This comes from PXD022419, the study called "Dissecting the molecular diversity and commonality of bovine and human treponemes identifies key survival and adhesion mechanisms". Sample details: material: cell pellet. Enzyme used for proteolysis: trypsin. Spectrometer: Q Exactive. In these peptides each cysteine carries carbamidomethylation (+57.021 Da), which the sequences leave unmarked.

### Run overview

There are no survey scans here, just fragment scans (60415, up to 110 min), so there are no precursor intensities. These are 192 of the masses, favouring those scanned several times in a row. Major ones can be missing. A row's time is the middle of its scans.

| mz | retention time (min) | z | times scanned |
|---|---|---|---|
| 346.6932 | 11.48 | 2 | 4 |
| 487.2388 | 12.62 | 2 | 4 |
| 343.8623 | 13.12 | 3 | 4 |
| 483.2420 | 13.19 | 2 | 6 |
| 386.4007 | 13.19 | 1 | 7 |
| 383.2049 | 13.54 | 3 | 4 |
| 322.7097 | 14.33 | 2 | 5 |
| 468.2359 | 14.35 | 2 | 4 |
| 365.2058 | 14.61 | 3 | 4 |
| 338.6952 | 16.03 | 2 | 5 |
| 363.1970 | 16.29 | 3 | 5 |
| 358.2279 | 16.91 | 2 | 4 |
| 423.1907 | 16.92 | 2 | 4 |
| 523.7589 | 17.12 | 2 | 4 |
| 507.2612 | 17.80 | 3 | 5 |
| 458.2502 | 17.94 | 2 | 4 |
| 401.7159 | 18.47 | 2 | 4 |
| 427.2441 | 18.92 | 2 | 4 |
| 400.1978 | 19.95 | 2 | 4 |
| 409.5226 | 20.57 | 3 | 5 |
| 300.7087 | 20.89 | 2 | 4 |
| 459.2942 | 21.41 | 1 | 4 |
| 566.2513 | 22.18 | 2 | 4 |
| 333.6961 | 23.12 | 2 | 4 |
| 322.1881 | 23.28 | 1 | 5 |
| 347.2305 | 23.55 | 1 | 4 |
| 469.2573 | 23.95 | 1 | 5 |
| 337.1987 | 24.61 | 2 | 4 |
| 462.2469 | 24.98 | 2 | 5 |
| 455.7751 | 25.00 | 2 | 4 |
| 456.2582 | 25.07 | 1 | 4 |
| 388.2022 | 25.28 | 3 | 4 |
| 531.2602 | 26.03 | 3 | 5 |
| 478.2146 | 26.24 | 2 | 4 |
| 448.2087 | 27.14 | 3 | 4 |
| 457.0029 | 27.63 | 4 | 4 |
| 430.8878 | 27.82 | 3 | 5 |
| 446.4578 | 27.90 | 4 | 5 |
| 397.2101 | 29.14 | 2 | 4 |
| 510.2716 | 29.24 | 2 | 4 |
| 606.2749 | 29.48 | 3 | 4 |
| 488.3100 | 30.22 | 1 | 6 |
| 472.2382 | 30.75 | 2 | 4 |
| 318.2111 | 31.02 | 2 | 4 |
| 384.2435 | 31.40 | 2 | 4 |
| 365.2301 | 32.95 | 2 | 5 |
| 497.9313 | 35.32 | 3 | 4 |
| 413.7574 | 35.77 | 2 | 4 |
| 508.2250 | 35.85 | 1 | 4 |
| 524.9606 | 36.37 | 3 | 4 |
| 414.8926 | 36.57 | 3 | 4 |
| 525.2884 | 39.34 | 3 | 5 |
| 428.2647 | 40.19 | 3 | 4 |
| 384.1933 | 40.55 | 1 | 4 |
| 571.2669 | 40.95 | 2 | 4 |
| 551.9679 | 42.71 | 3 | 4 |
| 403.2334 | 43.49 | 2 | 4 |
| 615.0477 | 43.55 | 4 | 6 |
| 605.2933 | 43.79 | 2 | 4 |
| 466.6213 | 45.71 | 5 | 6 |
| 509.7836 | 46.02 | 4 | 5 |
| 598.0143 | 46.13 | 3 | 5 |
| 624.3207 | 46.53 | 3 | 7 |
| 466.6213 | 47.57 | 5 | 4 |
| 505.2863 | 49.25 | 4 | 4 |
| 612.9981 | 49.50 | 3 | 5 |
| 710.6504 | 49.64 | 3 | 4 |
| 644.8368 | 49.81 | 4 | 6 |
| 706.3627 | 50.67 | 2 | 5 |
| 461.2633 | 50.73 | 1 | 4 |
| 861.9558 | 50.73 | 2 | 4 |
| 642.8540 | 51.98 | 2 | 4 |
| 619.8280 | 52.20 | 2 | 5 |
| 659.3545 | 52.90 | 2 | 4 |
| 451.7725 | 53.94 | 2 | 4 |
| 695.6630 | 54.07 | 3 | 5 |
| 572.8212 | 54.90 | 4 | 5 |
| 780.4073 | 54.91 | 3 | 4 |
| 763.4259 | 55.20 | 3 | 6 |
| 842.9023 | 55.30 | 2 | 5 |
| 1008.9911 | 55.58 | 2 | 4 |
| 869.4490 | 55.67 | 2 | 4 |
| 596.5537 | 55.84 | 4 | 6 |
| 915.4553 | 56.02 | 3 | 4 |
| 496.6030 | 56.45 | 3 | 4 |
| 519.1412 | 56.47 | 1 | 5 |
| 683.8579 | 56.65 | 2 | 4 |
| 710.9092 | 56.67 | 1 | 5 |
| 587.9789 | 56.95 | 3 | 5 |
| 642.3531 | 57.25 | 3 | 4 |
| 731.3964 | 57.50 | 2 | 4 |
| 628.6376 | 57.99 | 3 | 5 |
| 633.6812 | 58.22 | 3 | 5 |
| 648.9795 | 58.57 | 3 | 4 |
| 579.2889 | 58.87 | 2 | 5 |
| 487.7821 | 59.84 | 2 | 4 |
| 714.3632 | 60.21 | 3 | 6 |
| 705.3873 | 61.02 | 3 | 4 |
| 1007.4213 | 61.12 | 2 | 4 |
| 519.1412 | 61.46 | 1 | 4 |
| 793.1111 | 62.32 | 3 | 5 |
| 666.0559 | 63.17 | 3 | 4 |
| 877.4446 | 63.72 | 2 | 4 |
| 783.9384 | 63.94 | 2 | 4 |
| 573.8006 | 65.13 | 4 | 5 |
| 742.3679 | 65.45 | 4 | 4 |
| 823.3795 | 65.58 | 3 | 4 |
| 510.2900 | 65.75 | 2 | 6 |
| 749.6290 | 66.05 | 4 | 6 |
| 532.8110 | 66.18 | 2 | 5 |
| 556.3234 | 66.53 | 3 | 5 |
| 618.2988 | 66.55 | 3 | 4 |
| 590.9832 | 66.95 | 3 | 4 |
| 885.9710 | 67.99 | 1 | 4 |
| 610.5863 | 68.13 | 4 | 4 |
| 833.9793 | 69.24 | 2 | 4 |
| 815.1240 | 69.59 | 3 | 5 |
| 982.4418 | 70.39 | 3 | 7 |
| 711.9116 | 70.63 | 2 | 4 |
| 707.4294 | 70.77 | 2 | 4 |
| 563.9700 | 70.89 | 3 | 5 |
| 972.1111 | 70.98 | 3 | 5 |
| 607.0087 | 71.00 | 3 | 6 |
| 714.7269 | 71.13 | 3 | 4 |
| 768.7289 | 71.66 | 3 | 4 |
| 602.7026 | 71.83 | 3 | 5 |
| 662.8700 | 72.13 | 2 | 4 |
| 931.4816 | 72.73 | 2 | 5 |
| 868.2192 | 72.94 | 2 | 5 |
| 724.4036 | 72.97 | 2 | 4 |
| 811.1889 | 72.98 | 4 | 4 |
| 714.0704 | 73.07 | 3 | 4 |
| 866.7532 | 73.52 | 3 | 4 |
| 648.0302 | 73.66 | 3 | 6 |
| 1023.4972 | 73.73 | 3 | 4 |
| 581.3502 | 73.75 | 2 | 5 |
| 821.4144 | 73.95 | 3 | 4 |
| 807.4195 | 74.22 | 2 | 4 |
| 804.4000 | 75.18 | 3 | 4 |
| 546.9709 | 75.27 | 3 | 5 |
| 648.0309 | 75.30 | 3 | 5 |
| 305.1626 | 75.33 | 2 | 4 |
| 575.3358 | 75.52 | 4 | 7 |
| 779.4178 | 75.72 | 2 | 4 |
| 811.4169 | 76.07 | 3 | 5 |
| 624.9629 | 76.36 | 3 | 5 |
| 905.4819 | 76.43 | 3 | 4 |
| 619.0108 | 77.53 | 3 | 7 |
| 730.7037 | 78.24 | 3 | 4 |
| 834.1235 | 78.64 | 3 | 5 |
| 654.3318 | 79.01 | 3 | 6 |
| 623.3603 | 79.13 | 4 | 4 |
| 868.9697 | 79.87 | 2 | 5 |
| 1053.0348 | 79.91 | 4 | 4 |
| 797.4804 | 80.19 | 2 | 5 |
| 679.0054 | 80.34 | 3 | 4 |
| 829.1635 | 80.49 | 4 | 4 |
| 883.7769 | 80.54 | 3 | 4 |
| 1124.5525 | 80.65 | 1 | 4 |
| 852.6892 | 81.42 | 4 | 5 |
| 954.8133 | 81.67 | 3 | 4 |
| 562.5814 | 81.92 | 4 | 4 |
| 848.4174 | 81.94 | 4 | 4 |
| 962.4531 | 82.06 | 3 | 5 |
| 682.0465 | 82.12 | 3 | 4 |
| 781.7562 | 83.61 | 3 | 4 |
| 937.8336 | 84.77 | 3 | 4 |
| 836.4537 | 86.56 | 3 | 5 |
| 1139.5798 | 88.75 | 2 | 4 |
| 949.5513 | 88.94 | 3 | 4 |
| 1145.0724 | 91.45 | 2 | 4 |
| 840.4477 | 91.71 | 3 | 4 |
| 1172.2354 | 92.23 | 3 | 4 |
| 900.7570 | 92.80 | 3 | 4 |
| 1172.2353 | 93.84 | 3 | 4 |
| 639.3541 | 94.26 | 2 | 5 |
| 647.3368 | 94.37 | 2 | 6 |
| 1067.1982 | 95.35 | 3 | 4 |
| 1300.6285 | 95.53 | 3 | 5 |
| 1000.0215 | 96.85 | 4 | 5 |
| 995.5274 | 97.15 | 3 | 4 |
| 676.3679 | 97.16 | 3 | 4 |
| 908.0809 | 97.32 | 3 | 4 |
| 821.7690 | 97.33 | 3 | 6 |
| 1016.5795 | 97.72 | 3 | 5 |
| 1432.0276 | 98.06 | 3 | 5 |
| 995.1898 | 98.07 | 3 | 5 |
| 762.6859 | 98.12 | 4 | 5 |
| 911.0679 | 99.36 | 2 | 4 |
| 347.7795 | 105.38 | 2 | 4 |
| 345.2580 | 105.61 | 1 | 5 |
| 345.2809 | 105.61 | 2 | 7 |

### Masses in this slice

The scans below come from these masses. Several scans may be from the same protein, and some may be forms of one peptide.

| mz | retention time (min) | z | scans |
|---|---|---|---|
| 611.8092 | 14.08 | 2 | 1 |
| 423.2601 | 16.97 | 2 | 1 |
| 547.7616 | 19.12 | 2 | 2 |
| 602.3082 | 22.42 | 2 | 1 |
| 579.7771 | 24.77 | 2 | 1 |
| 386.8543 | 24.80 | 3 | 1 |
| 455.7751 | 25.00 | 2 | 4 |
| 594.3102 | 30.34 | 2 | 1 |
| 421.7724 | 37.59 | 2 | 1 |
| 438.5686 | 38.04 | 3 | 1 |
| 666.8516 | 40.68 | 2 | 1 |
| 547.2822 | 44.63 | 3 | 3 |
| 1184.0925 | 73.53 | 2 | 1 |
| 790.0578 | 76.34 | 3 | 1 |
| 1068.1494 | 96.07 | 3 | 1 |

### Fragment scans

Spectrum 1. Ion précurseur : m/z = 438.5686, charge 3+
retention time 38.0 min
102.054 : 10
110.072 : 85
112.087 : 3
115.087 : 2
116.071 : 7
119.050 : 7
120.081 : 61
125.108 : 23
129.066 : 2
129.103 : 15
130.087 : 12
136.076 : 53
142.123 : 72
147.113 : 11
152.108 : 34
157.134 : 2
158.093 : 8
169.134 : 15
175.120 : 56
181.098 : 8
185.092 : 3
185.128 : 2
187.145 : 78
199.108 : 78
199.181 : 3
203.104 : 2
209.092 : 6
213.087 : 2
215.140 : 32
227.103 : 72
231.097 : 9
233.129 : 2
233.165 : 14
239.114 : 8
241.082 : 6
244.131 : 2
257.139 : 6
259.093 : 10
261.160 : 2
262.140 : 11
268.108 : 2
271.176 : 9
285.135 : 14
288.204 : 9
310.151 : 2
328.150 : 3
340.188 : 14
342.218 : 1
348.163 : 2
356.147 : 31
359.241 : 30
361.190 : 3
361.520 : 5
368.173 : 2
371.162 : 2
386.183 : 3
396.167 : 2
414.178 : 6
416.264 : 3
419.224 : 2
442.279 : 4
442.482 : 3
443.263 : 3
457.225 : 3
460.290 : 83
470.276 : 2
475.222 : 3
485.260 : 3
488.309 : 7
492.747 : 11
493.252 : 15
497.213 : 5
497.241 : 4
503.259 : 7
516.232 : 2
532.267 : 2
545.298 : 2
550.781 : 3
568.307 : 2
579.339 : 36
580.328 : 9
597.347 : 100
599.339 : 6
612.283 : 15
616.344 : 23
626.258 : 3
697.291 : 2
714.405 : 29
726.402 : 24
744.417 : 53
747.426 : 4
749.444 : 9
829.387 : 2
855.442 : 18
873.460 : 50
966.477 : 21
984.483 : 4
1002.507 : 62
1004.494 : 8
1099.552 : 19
Fragment ions: 175.120 y1, 288.204 y2, 359.241 y3, 460.290 y4, 597.347 y5, 744.417 y6, 873.460 y7, 1002.507 y8, 1099.552 y9, 215.140 b2, 158.093 y1-NH3, 271.176 y2-NH3, 342.218 y3-NH3, 442.279 y4-H2O, 443.263 y4-NH3, 579.339 y5-H2O, 580.328 y5-NH3, 726.402 y6-H2O, 855.442 y7-H2O, 984.483 y8-H2O, 492.747 y8-H2O++, 187.145 a2, 157.134 int AI-CO, 181.098 int TP-H2O, 185.128 int AI, 199.108 int TP, 209.092 int PE-H2O, 227.103 int PE, 231.097 int EE-CO, 239.114 int HT, 241.082 int EE-H2O, 257.139 int FH-CO, 259.093 int EE, 285.135 int FH, 310.151 int HTA, 328.150 int TPE, 356.147 int PEE, 368.173 int FHT-H2O, 386.183 int FHT, 396.167 int EFH-H2O, 414.178 int EFH, 102.054 imm(E), 110.072 imm(H), 112.087 imm(R-NH3), 120.081 imm(F)
Candidate: LTPEEFHTAIR, firm
From: phosphoserine phosphatase (FUT82_00625, A0A0B7GUH7, Treponema phagedenis)

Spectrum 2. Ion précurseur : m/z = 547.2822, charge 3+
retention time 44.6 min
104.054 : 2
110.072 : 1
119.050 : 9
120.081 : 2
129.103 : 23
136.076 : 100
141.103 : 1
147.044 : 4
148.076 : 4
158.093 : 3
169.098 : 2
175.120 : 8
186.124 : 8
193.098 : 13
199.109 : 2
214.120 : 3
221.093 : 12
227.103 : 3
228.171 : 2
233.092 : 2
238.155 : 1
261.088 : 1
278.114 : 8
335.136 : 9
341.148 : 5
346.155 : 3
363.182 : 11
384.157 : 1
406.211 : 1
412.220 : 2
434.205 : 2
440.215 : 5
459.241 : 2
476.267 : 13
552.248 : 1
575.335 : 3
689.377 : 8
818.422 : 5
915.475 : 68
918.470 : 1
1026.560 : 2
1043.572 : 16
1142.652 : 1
Fragment ions: 175.120 y1, 363.182 y3, 476.267 y4, 575.335 y5, 689.377 y6, 818.422 y7, 915.475 y8, 1043.572 y9, 221.093 b2, 384.157 b3, 158.093 y1-NH3, 346.155 y3-NH3, 459.241 y4-NH3, 193.098 a2, 186.124 int NV-CO, 199.109 int PE-CO, 214.120 int NV, 227.103 int PE, 228.171 int VK, 278.114 int YN, 335.136 int GYN, 341.148 int PEN, 434.205 int GYNV, 440.215 int PENV, 104.054 imm(M), 136.076 imm(Y)
Candidate: YGYNVKPENVIGMR, firm
From: phosphoserine phosphatase (FUT82_00625, A0A0B7GUH7, Treponema phagedenis)

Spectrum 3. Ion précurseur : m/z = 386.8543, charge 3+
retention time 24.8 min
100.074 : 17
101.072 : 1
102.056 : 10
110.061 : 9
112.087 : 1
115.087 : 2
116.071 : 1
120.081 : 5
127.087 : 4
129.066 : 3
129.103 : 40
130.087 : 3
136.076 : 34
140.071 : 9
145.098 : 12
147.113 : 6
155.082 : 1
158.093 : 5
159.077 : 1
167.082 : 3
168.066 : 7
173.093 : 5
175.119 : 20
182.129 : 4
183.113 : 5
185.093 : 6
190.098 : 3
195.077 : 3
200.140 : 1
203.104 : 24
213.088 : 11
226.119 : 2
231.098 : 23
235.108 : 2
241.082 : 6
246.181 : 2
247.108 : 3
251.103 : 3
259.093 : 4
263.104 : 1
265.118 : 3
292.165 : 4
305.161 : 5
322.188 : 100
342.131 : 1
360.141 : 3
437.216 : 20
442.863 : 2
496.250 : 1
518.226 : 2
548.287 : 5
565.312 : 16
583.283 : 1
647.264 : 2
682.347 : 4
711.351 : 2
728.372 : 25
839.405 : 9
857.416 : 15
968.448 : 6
Fragment ions: 175.119 y1, 322.188 y2, 437.216 y3, 565.312 y4, 728.372 y5, 857.416 y6, 173.093 b2, 158.093 y1-NH3, 305.161 y2-NH3, 548.287 y4-NH3, 711.351 y5-NH3, 839.405 y6-H2O, 968.448 y7-H2O, 155.082 b2-H2O, 145.098 a2, 203.104 int TE-CO, 213.088 int TE-H2O, 231.098 int TE, 235.108 int DF-CO, 241.082 int EE-H2O, 259.093 int EE, 263.104 int DF, 292.165 int YK, 342.131 int TEE-H2O, 360.141 int TEE, 102.056 imm(E), 112.087 imm(R-NH3), 120.081 imm(F), 136.076 imm(Y)
Candidate: ATEEYKDFR, firm
From: phosphoserine phosphatase (FUT82_00625, A0A0B7GUH7, Treponema phagedenis)

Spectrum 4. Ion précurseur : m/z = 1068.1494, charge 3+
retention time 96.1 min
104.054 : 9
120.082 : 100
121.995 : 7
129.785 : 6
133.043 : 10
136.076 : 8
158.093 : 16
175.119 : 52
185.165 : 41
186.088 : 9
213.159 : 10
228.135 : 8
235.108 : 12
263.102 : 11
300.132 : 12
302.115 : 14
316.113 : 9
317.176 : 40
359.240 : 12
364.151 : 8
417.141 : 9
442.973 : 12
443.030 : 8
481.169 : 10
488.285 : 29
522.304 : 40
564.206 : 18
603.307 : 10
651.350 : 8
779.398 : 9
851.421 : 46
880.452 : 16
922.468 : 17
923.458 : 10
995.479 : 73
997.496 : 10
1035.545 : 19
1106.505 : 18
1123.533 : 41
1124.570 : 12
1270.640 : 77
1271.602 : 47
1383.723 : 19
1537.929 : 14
Fragment ions: 175.119 y1, 522.304 y4, 651.350 y5, 779.398 y6, 880.452 y7, 995.479 y8, 1123.533 y9, 186.088 b2, 300.132 b3, 317.176 y5-H2O++, 1106.505 y9-NH3, 158.093 a2, 235.108 int AY, 263.102 int FD, 302.115 int DW, 364.151 int DFT, 417.141 int DWD, 564.206 int FDWD, 120.082 imm(F), 133.043 imm(C(cam)), 136.076 imm(Y)
Candidate: NANSGAYAVFDWDFTCIFQDTQESLFR, good
From: phosphoserine phosphatase (FUT82_00625, A0A0B7GUH7, Treponema phagedenis)
Another precursor seems to contribute: VIFDMTGVTALNIASAMNGEELATFDELAR (3+, m/z 1067.20): 213.159 b2, 359.240 y3, 488.285 y4, 603.307 y5, 851.421 y7, 922.468 y8, 1035.545 y9

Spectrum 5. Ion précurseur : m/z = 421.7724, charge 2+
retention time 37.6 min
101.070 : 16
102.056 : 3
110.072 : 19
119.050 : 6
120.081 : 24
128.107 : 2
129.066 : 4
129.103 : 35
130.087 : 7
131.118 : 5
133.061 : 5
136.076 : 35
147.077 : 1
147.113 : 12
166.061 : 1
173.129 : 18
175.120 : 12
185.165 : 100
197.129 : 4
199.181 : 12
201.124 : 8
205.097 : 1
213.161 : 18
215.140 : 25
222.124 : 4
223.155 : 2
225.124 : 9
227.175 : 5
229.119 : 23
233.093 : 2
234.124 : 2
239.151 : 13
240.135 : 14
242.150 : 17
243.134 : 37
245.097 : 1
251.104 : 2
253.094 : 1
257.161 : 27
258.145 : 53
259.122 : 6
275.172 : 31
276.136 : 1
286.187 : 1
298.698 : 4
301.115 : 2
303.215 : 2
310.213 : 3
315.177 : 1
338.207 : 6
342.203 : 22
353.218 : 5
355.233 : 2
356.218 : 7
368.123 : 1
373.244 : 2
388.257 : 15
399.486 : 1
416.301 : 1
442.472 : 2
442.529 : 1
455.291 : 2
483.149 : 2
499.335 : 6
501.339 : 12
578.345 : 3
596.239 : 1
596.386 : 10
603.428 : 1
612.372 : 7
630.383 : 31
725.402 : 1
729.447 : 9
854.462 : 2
Fragment ions: 147.113 y1, 275.172 y2, 388.257 y3, 501.339 y4, 630.383 y5, 729.447 y6, 213.161 b2, 342.203 b3, 455.291 b4, 129.103 y1-H2O, 130.087 y1-NH3, 257.161 y2-H2O, 258.145 y2-NH3, 612.372 y5-H2O, 185.165 a2, 199.181 int LI-CO, 201.124 int VE-CO, 215.140 int EL-CO, 225.124 int EL-H2O, 227.175 int LI, 229.119 int VE, 242.150 int IQ, 243.134 int EL, 338.207 int ELI-H2O, 355.233 int LIQ, 356.218 int ELI, 101.070 imm(Q), 102.056 imm(E)
Candidate: LVELIQK, firm
From: phosphoserine phosphatase (FUT82_00625, A0A0B7GUH7, Treponema phagedenis)

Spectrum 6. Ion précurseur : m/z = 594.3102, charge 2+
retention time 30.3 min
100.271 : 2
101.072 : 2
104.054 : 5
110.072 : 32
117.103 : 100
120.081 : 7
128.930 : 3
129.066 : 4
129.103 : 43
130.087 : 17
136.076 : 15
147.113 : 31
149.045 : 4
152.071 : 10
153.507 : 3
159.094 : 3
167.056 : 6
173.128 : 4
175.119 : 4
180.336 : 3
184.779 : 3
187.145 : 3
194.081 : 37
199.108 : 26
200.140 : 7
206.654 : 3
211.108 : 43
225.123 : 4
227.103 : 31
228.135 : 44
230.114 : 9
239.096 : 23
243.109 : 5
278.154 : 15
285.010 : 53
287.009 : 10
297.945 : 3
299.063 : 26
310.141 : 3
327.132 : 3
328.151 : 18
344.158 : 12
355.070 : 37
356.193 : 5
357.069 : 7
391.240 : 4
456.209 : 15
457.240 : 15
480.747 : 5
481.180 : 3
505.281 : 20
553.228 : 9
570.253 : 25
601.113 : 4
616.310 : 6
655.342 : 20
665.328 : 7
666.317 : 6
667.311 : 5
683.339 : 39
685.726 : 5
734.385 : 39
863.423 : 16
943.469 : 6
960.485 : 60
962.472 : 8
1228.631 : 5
Fragment ions: 147.113 y1, 278.154 y2, 391.240 y3, 505.281 y4, 734.385 y6, 863.423 y7, 960.485 y8, 480.747 y8++, 228.135 b2, 683.339 b6, 129.103 y1-H2O, 130.087 y1-NH3, 616.310 y5-NH3, 211.108 b2-NH3, 665.328 b6-H2O, 666.317 b6-NH3, 200.140 a2, 655.342 a6, 310.141 int PET-H2O, 328.151 int PET, 344.158 int TQN, 356.193 int QNL, 456.209 int QPET, 457.240 int TQNL, 570.253 int PETQN, 101.072 imm(Q), 104.054 imm(M)
Candidate: VQPETQNLMK, firm
From: phosphoserine phosphatase (FUT82_00625, A0A0B7GUH7, Treponema phagedenis)

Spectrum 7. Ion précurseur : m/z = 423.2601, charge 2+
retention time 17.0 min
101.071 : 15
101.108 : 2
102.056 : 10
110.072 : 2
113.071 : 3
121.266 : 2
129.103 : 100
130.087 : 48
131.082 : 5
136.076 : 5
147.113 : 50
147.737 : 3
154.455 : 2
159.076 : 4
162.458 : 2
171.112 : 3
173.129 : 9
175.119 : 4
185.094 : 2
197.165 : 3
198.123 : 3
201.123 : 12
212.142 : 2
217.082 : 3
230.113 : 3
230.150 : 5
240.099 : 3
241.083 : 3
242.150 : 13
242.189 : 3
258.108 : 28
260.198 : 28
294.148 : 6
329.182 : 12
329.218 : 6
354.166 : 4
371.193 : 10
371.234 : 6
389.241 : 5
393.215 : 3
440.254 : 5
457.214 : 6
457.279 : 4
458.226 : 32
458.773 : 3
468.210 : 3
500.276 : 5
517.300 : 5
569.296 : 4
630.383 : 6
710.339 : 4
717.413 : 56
Fragment ions: 147.113 y1, 260.198 y2, 389.241 y3, 517.300 y4, 630.383 y5, 717.413 y6, 329.218 b3, 457.279 b4, 129.103 y1-H2O, 130.087 y1-NH3, 242.189 y2-H2O, 371.234 y3-H2O, 500.276 y4-NH3, 198.123 b2-H2O, 440.254 b4-NH3, 569.296 b5-NH3, 101.108 a1, 173.129 int SL-CO, 201.123 int SL, 230.113 int QE-CO, 240.099 int QE-H2O, 242.150 int LQ, 258.108 int QE, 329.182 int SLQ, 371.193 int LQE, 458.226 int SLQE, 101.071 imm(Q), 102.056 imm(E)
Candidate: KSLQEIK, tentative; alternatively KSLQELK, tentative
From: phosphoserine phosphatase (FUT82_00625, A0A0B7GUH7, Treponema phagedenis)

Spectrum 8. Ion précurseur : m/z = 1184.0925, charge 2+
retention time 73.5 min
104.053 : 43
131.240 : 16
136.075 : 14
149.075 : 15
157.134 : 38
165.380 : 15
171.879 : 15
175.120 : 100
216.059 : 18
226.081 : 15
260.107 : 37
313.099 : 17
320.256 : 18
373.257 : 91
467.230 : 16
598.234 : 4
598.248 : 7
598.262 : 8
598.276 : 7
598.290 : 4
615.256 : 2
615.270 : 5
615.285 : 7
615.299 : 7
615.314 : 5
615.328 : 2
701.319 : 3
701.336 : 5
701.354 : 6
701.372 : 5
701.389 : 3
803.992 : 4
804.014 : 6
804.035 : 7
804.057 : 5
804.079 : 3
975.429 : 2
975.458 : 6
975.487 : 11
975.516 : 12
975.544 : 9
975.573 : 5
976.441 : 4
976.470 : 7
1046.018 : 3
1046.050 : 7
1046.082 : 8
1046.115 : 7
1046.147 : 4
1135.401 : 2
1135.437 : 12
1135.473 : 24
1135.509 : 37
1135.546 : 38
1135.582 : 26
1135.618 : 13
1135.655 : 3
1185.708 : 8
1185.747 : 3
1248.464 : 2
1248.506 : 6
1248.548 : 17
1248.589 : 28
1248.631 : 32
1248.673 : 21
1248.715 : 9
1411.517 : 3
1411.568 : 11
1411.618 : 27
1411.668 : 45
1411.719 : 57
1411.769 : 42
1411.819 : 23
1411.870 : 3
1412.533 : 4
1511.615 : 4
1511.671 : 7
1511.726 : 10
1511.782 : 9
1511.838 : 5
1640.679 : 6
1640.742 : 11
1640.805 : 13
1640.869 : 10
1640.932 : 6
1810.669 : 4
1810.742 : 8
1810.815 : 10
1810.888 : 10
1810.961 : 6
Fragment ions: 175.120 y1, 373.257 y3, 975.516 y9, 1135.546 y10, 1248.631 y11, 598.262 b6-NH3, 157.134 a2, 104.053 imm(M), 136.075 imm(Y)
Candidate: ALMQNGIEVYICSASLEDVVR, good
From: phosphoserine phosphatase (FUT82_00625, A0A0B7GUH7, Treponema phagedenis)

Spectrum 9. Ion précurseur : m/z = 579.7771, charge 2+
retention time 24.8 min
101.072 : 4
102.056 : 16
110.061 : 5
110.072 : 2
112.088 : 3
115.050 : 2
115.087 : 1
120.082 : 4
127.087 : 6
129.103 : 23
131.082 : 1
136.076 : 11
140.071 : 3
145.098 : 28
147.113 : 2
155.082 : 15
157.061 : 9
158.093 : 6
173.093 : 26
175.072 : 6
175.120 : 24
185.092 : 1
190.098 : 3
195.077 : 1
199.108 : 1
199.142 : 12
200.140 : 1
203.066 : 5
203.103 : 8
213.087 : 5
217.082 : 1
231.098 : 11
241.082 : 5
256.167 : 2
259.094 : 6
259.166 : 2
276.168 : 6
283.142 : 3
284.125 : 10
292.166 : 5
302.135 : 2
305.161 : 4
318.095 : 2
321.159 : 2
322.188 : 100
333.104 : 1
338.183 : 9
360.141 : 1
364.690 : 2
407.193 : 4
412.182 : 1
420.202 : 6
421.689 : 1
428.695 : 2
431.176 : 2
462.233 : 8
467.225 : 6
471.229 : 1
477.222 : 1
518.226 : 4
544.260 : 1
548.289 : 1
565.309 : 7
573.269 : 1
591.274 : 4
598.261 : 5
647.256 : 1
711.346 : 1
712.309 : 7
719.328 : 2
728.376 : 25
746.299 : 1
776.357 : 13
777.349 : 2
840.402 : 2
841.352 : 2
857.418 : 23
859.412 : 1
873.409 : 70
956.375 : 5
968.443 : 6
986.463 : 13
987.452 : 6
Same neutral mass as scan 3, at another charge and at about the same time. Recurring here: scan 3's b2, y1, y2, y4, y5 and y6.
Fragment ions: 175.120 y1, 322.188 y2, 565.309 y4, 728.376 y5, 364.690 y5++, 857.418 y6, 986.463 y7, 544.260 y8++, 173.093 b2, 302.135 b3, 431.176 b4, 158.093 y1-NH3, 305.161 y2-NH3, 548.289 y4-NH3, 711.346 y5-NH3, 840.402 y6-NH3, 420.202 y6-H2O++, 968.443 y7-H2O, 155.082 b2-H2O, 284.125 b3-H2O, 145.098 a2, 203.103 int TE-CO, 213.087 int TE-H2O, 231.098 int TE, 241.082 int EE-H2O, 259.094 int EE, 292.166 int YK, 360.141 int TEE, 407.193 int YKD, 102.056 imm(E), 112.088 imm(R-NH3), 120.082 imm(F), 136.076 imm(Y)
Candidate: ATEEYKDFR, firm
From: phosphoserine phosphatase (FUT82_00625, A0A0B7GUH7, Treponema phagedenis)
Another precursor seems to contribute: SDDENMEYR (2+, m/z 579.72): 203.066 b2, 318.095 b3, 338.183 y2, 467.225 y3, 712.309 y5, 841.352 y6, 956.375 y7

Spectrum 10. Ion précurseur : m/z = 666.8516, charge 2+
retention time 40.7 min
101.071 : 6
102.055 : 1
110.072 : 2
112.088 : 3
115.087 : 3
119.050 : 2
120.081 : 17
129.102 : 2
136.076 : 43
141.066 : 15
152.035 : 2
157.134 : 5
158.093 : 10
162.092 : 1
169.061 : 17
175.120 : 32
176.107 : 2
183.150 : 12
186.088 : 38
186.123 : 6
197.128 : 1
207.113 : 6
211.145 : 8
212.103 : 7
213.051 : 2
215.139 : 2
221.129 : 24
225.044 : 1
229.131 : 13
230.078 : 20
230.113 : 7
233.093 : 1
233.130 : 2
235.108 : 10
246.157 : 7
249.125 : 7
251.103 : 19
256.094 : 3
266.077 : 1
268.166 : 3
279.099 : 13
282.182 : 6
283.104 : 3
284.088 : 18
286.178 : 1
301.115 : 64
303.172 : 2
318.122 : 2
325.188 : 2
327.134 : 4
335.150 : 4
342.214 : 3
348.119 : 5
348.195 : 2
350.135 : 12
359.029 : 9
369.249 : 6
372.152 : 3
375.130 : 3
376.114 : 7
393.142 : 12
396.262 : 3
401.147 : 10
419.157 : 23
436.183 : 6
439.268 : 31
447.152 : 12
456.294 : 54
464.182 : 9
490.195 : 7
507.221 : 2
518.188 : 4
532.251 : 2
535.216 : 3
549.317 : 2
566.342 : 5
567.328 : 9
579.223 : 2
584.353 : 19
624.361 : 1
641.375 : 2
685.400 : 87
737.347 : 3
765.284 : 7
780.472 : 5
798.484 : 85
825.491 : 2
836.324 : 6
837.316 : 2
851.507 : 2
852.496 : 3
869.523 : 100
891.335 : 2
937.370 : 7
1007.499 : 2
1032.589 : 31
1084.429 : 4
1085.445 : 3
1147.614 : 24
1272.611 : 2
Fragment ions: 175.120 y1, 246.157 y2, 456.294 y4, 584.353 y5, 685.400 y6, 798.484 y7, 869.523 y8, 1032.589 y9, 1147.614 y10, 186.088 b2, 301.115 b3, 464.182 b4, 535.216 b5, 229.131 y2-NH3, 342.214 y3-NH3, 439.268 y4-NH3, 567.328 y5-NH3, 780.472 y7-H2O, 851.507 y8-H2O, 852.496 y8-NH3, 169.061 b2-NH3, 283.104 b3-H2O, 284.088 b3-NH3, 447.152 b4-NH3, 518.188 b5-NH3, 158.093 a2, 436.183 a4, 507.221 a5, 183.150 int PI-CO, 197.128 int LT-H2O, 207.113 int YA-CO, 211.145 int PI, 212.103 int TQ-H2O, 215.139 int LT, 230.078 int ND, 230.113 int TQ, 235.108 int YA, 251.103 int DY-CO, 268.166 int ALT-H2O, 279.099 int DY, 282.182 int PIA, 286.178 int ALT, 348.195 int YAL, 350.135 int DYA, 393.142 int NDY, 101.071 imm(Q), 112.088 imm(R-NH3), 136.076 imm(Y)
Candidate: ANDYALTQPIAR, firm
From: phosphoserine phosphatase (FUT82_00625, A0A0B7GUH7, Treponema phagedenis)
Another precursor seems to contribute: TFFTAGEDECR (2+, m/z 666.78): 249.125 b2, 335.150 y2, 579.223 y4, 765.284 y6, 836.324 y7, 937.370 y8

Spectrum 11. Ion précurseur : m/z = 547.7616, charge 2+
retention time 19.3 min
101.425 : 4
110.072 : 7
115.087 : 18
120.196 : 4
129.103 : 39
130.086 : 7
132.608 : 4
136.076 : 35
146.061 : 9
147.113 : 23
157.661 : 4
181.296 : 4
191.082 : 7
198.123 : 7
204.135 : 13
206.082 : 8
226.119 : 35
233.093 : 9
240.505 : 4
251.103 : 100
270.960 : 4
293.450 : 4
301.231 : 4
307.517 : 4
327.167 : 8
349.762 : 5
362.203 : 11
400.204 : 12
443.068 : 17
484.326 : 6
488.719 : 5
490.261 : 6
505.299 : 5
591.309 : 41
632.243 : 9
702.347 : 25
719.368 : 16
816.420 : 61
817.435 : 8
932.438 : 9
Fragment ions: 147.113 y1, 204.135 y2, 362.203 y4, 490.261 y5, 591.309 y6, 719.368 y7, 816.420 y8, 129.103 y1-H2O, 130.086 y1-NH3, 702.347 y7-NH3, 400.204 y8-NH3++, 251.103 a2, 198.123 int PQ-CO, 226.119 int PQ, 327.167 int PQT, 136.076 imm(Y)
Candidate: DYPQTQSAGK, firm
From: phosphoserine phosphatase (FUT82_00625, A0A0B7GUH7, Treponema phagedenis)

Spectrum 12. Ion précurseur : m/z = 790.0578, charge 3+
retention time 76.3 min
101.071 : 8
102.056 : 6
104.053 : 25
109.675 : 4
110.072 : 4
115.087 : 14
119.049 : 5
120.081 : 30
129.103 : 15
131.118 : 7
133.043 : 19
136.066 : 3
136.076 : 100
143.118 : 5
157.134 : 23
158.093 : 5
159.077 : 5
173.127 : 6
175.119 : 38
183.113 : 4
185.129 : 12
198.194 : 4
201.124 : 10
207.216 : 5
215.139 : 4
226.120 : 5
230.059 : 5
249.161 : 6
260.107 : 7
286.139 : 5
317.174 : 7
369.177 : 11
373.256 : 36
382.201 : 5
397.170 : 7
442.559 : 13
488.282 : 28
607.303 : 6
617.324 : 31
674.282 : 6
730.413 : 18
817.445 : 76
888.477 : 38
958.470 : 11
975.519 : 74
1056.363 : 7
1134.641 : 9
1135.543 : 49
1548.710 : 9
Relative to scan 8, this peptide measures about 0.98 Da heavier. Recurring here: that scan's y1, y3, y9 and y10.
Fragment ions: 175.119 y1, 373.256 y3, 488.282 y4, 617.324 y5, 730.413 y6, 817.445 y7, 888.477 y8, 975.519 y9, 1135.543 y10, 185.129 b2, 158.093 y1-NH3, 958.470 y9-NH3, 157.134 a2, 159.077 int SA, 173.127 int SL-CO, 183.113 int SL-H2O, 201.124 int SL, 260.107 int MQ, 286.139 int N(deam)GI, 101.071 imm(Q), 102.056 imm(E), 104.053 imm(M), 133.043 imm(C(cam)), 136.076 imm(Y)
Candidate: ALMQN(deam)GIEVYICSASLEDVVR, good
From: phosphoserine phosphatase (FUT82_00625, A0A0B7GUH7, Treponema phagedenis)

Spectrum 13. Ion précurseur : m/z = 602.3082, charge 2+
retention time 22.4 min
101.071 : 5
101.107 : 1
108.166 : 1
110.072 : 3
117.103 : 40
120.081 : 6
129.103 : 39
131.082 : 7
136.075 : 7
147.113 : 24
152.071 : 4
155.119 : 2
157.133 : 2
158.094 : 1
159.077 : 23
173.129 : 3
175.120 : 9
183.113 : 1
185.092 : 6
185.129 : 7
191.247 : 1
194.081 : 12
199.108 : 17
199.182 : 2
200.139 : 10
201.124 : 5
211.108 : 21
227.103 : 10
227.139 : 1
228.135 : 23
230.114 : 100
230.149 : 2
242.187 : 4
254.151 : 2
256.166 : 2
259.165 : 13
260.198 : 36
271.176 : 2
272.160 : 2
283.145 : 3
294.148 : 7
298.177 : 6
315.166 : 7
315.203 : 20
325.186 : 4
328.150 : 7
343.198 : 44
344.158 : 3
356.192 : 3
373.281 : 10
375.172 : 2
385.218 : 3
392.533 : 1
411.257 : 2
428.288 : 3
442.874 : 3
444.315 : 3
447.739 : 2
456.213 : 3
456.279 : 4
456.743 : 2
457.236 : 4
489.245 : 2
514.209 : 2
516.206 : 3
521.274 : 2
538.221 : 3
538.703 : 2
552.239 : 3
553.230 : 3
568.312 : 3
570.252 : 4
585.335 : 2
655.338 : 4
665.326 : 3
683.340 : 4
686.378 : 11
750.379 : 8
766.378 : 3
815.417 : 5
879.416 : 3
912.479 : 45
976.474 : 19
Relative to scan 6, this peptide measures about 16.00 Da heavier. Recurring here: that scan's b2, b6 and y1. Moved by the same mass: scan 6's y2 to 294.148, y4 to 521.274, y6 to 750.379, y7 to 879.416, y8 to 976.474.
Fragment ions: 147.113 y1, 294.148 y2, 521.274 y4, 750.379 y6, 879.416 y7, 976.474 y8, 228.135 b2, 325.186 b3, 683.340 b6, 129.103 y1-H2O, 230.149 y2-CH4SO, 585.335 y5-CH4SO, 686.378 y6-CH4SO, 912.479 y8-CH4SO, 211.108 b2-NH3, 665.326 b6-H2O, 200.139 a2, 655.338 a6, 101.071 imm(Q), 101.107 imm(K)
Candidate: VQPETQNLM(ox)K, firm
From: phosphoserine phosphatase (FUT82_00625, A0A0B7GUH7, Treponema phagedenis)

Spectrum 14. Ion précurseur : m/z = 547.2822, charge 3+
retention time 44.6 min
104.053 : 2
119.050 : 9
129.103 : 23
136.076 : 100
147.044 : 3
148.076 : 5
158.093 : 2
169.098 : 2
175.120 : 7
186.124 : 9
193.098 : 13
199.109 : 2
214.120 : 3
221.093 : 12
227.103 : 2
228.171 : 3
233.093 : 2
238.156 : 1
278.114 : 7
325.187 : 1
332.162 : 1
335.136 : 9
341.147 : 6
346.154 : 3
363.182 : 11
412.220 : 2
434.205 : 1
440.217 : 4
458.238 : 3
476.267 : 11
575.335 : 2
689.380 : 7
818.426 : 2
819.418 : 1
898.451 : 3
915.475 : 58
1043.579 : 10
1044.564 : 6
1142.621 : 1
The same precursor as scan 2 and at about the same time. The peaks in common include scan 2's y1, y3, y4, y5, y6, y7, y8 and y9.
Fragment ions: 175.120 y1, 363.182 y3, 476.267 y4, 575.335 y5, 689.380 y6, 818.426 y7, 915.475 y8, 458.238 y8++, 1043.579 y9, 221.093 b2, 158.093 y1-NH3, 346.154 y3-NH3, 898.451 y8-NH3, 193.098 a2, 186.124 int NV-CO, 199.109 int PE-CO, 214.120 int NV, 227.103 int PE, 228.171 int VK, 278.114 int YN, 335.136 int GYN, 341.147 int PEN, 434.205 int GYNV, 440.217 int PENV, 104.053 imm(M), 136.076 imm(Y)
Candidate: YGYNVKPENVIGMR, firm
From: phosphoserine phosphatase (FUT82_00625, A0A0B7GUH7, Treponema phagedenis)

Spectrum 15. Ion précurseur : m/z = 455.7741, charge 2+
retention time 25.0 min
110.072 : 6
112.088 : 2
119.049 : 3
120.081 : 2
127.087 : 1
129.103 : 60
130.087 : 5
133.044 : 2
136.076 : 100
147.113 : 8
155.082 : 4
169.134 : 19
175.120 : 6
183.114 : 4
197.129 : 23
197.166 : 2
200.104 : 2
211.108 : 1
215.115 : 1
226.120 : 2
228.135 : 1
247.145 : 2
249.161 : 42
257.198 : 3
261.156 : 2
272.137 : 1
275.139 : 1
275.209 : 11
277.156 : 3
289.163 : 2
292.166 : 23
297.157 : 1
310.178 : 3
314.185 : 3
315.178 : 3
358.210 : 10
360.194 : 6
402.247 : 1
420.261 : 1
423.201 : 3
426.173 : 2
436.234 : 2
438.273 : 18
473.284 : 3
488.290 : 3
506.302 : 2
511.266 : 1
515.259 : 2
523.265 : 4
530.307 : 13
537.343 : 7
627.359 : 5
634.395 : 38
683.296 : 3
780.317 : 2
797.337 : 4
Fragment ions: 147.113 y1, 275.209 y2, 438.273 y3, 537.343 y4, 634.395 y5, 277.156 b2, 129.103 y1-H2O, 130.087 y1-NH3, 257.198 y2-H2O, 420.261 y3-H2O, 249.161 a2, 169.134 int PV-CO, 197.129 int PV, 292.166 int YK, 360.194 int PVY, 488.290 int PVYK, 136.076 imm(Y)
Candidate: YLPVYKK, firm
From: phosphoserine phosphatase (FUT82_00625, A0A0B7GUH7, Treponema phagedenis)
Another precursor seems to contribute: LNCSFNR (2+, m/z 455.72): 175.120 y1, 228.135 b2, 289.163 y2, 436.234 y3, 523.265 y4, 683.296 y5, 797.337 y6

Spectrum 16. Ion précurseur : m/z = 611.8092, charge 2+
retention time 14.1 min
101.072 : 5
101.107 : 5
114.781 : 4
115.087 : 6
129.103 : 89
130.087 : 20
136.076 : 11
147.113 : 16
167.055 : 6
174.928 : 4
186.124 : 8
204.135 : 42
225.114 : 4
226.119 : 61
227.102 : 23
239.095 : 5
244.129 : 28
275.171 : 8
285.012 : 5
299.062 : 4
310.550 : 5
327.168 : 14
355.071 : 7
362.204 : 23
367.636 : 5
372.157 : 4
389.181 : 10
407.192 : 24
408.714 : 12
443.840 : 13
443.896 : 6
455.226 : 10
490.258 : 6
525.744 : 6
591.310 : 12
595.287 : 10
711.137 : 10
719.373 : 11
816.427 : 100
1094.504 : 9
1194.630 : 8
Compared with scan 11, the neutral mass is about 128.10 Da heavier. The peaks in common include scan 11's y1, y2, y4, y5, y6, y7 and y8.
Fragment ions: 147.113 y1, 204.135 y2, 275.171 y3, 362.204 y4, 490.258 y5, 591.310 y6, 719.373 y7, 816.427 y8, 408.714 y8++, 1094.504 y10, 244.129 b2, 407.192 b3, 129.103 y1-H2O, 130.087 y1-NH3, 186.124 y2-H2O, 226.119 b2-H2O, 227.102 b2-NH3, 389.181 b3-H2O, 101.107 a1, 327.168 int PQT, 455.226 int PQTQ, 101.072 imm(Q), 136.076 imm(Y)
Candidate: KDYPQTQSAGK, firm
From: phosphoserine phosphatase (FUT82_00625, A0A0B7GUH7, Treponema phagedenis)

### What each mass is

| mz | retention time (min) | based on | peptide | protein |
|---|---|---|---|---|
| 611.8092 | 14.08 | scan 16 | KDYPQTQSAGK | phosphoserine phosphatase (A0A0B7GUH7) |
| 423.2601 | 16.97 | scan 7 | KSLQEIK (I or L uncertain) | phosphoserine phosphatase (A0A0B7GUH7) |
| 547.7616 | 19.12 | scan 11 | DYPQTQSAGK | phosphoserine phosphatase (A0A0B7GUH7) |
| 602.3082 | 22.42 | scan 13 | VQPETQNLM(ox)K | phosphoserine phosphatase (A0A0B7GUH7) |
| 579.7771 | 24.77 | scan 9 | ATEEYKDFR | phosphoserine phosphatase (A0A0B7GUH7) |
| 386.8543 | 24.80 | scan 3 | ATEEYKDFR | phosphoserine phosphatase (A0A0B7GUH7) |
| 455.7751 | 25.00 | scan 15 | YLPVYKK | phosphoserine phosphatase (A0A0B7GUH7) |
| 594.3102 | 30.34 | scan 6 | VQPETQNLMK | phosphoserine phosphatase (A0A0B7GUH7) |
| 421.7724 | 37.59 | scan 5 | LVELIQK | phosphoserine phosphatase (A0A0B7GUH7) |
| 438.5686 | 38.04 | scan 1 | LTPEEFHTAIR | phosphoserine phosphatase (A0A0B7GUH7) |
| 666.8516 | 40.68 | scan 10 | ANDYALTQPIAR | phosphoserine phosphatase (A0A0B7GUH7) |
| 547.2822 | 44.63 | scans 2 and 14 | YGYNVKPENVIGMR | phosphoserine phosphatase (A0A0B7GUH7) |
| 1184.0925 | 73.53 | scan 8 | ALMQNGIEVYICSASLEDVVR | phosphoserine phosphatase (A0A0B7GUH7) |
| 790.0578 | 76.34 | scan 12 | ALMQN(deam)GIEVYICSASLEDVVR | phosphoserine phosphatase (A0A0B7GUH7) |
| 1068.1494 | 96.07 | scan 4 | NANSGAYAVFDWDFTCIFQDTQESLFR | phosphoserine phosphatase (A0A0B7GUH7) |

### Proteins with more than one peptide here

- Scans 1, 2, 3, 4, 5, 6, 7, 8, 9, 10, 11, 12, 13, 14, 15 and 16: 12 peptides of phosphoserine phosphatase (FUT82_00625, A0A0B7GUH7, Treponema phagedenis). These scans cover residues 53-86, 96-106, 153-168, 210-221, 248-278, 286-299 and 308-324 of its 428 residues.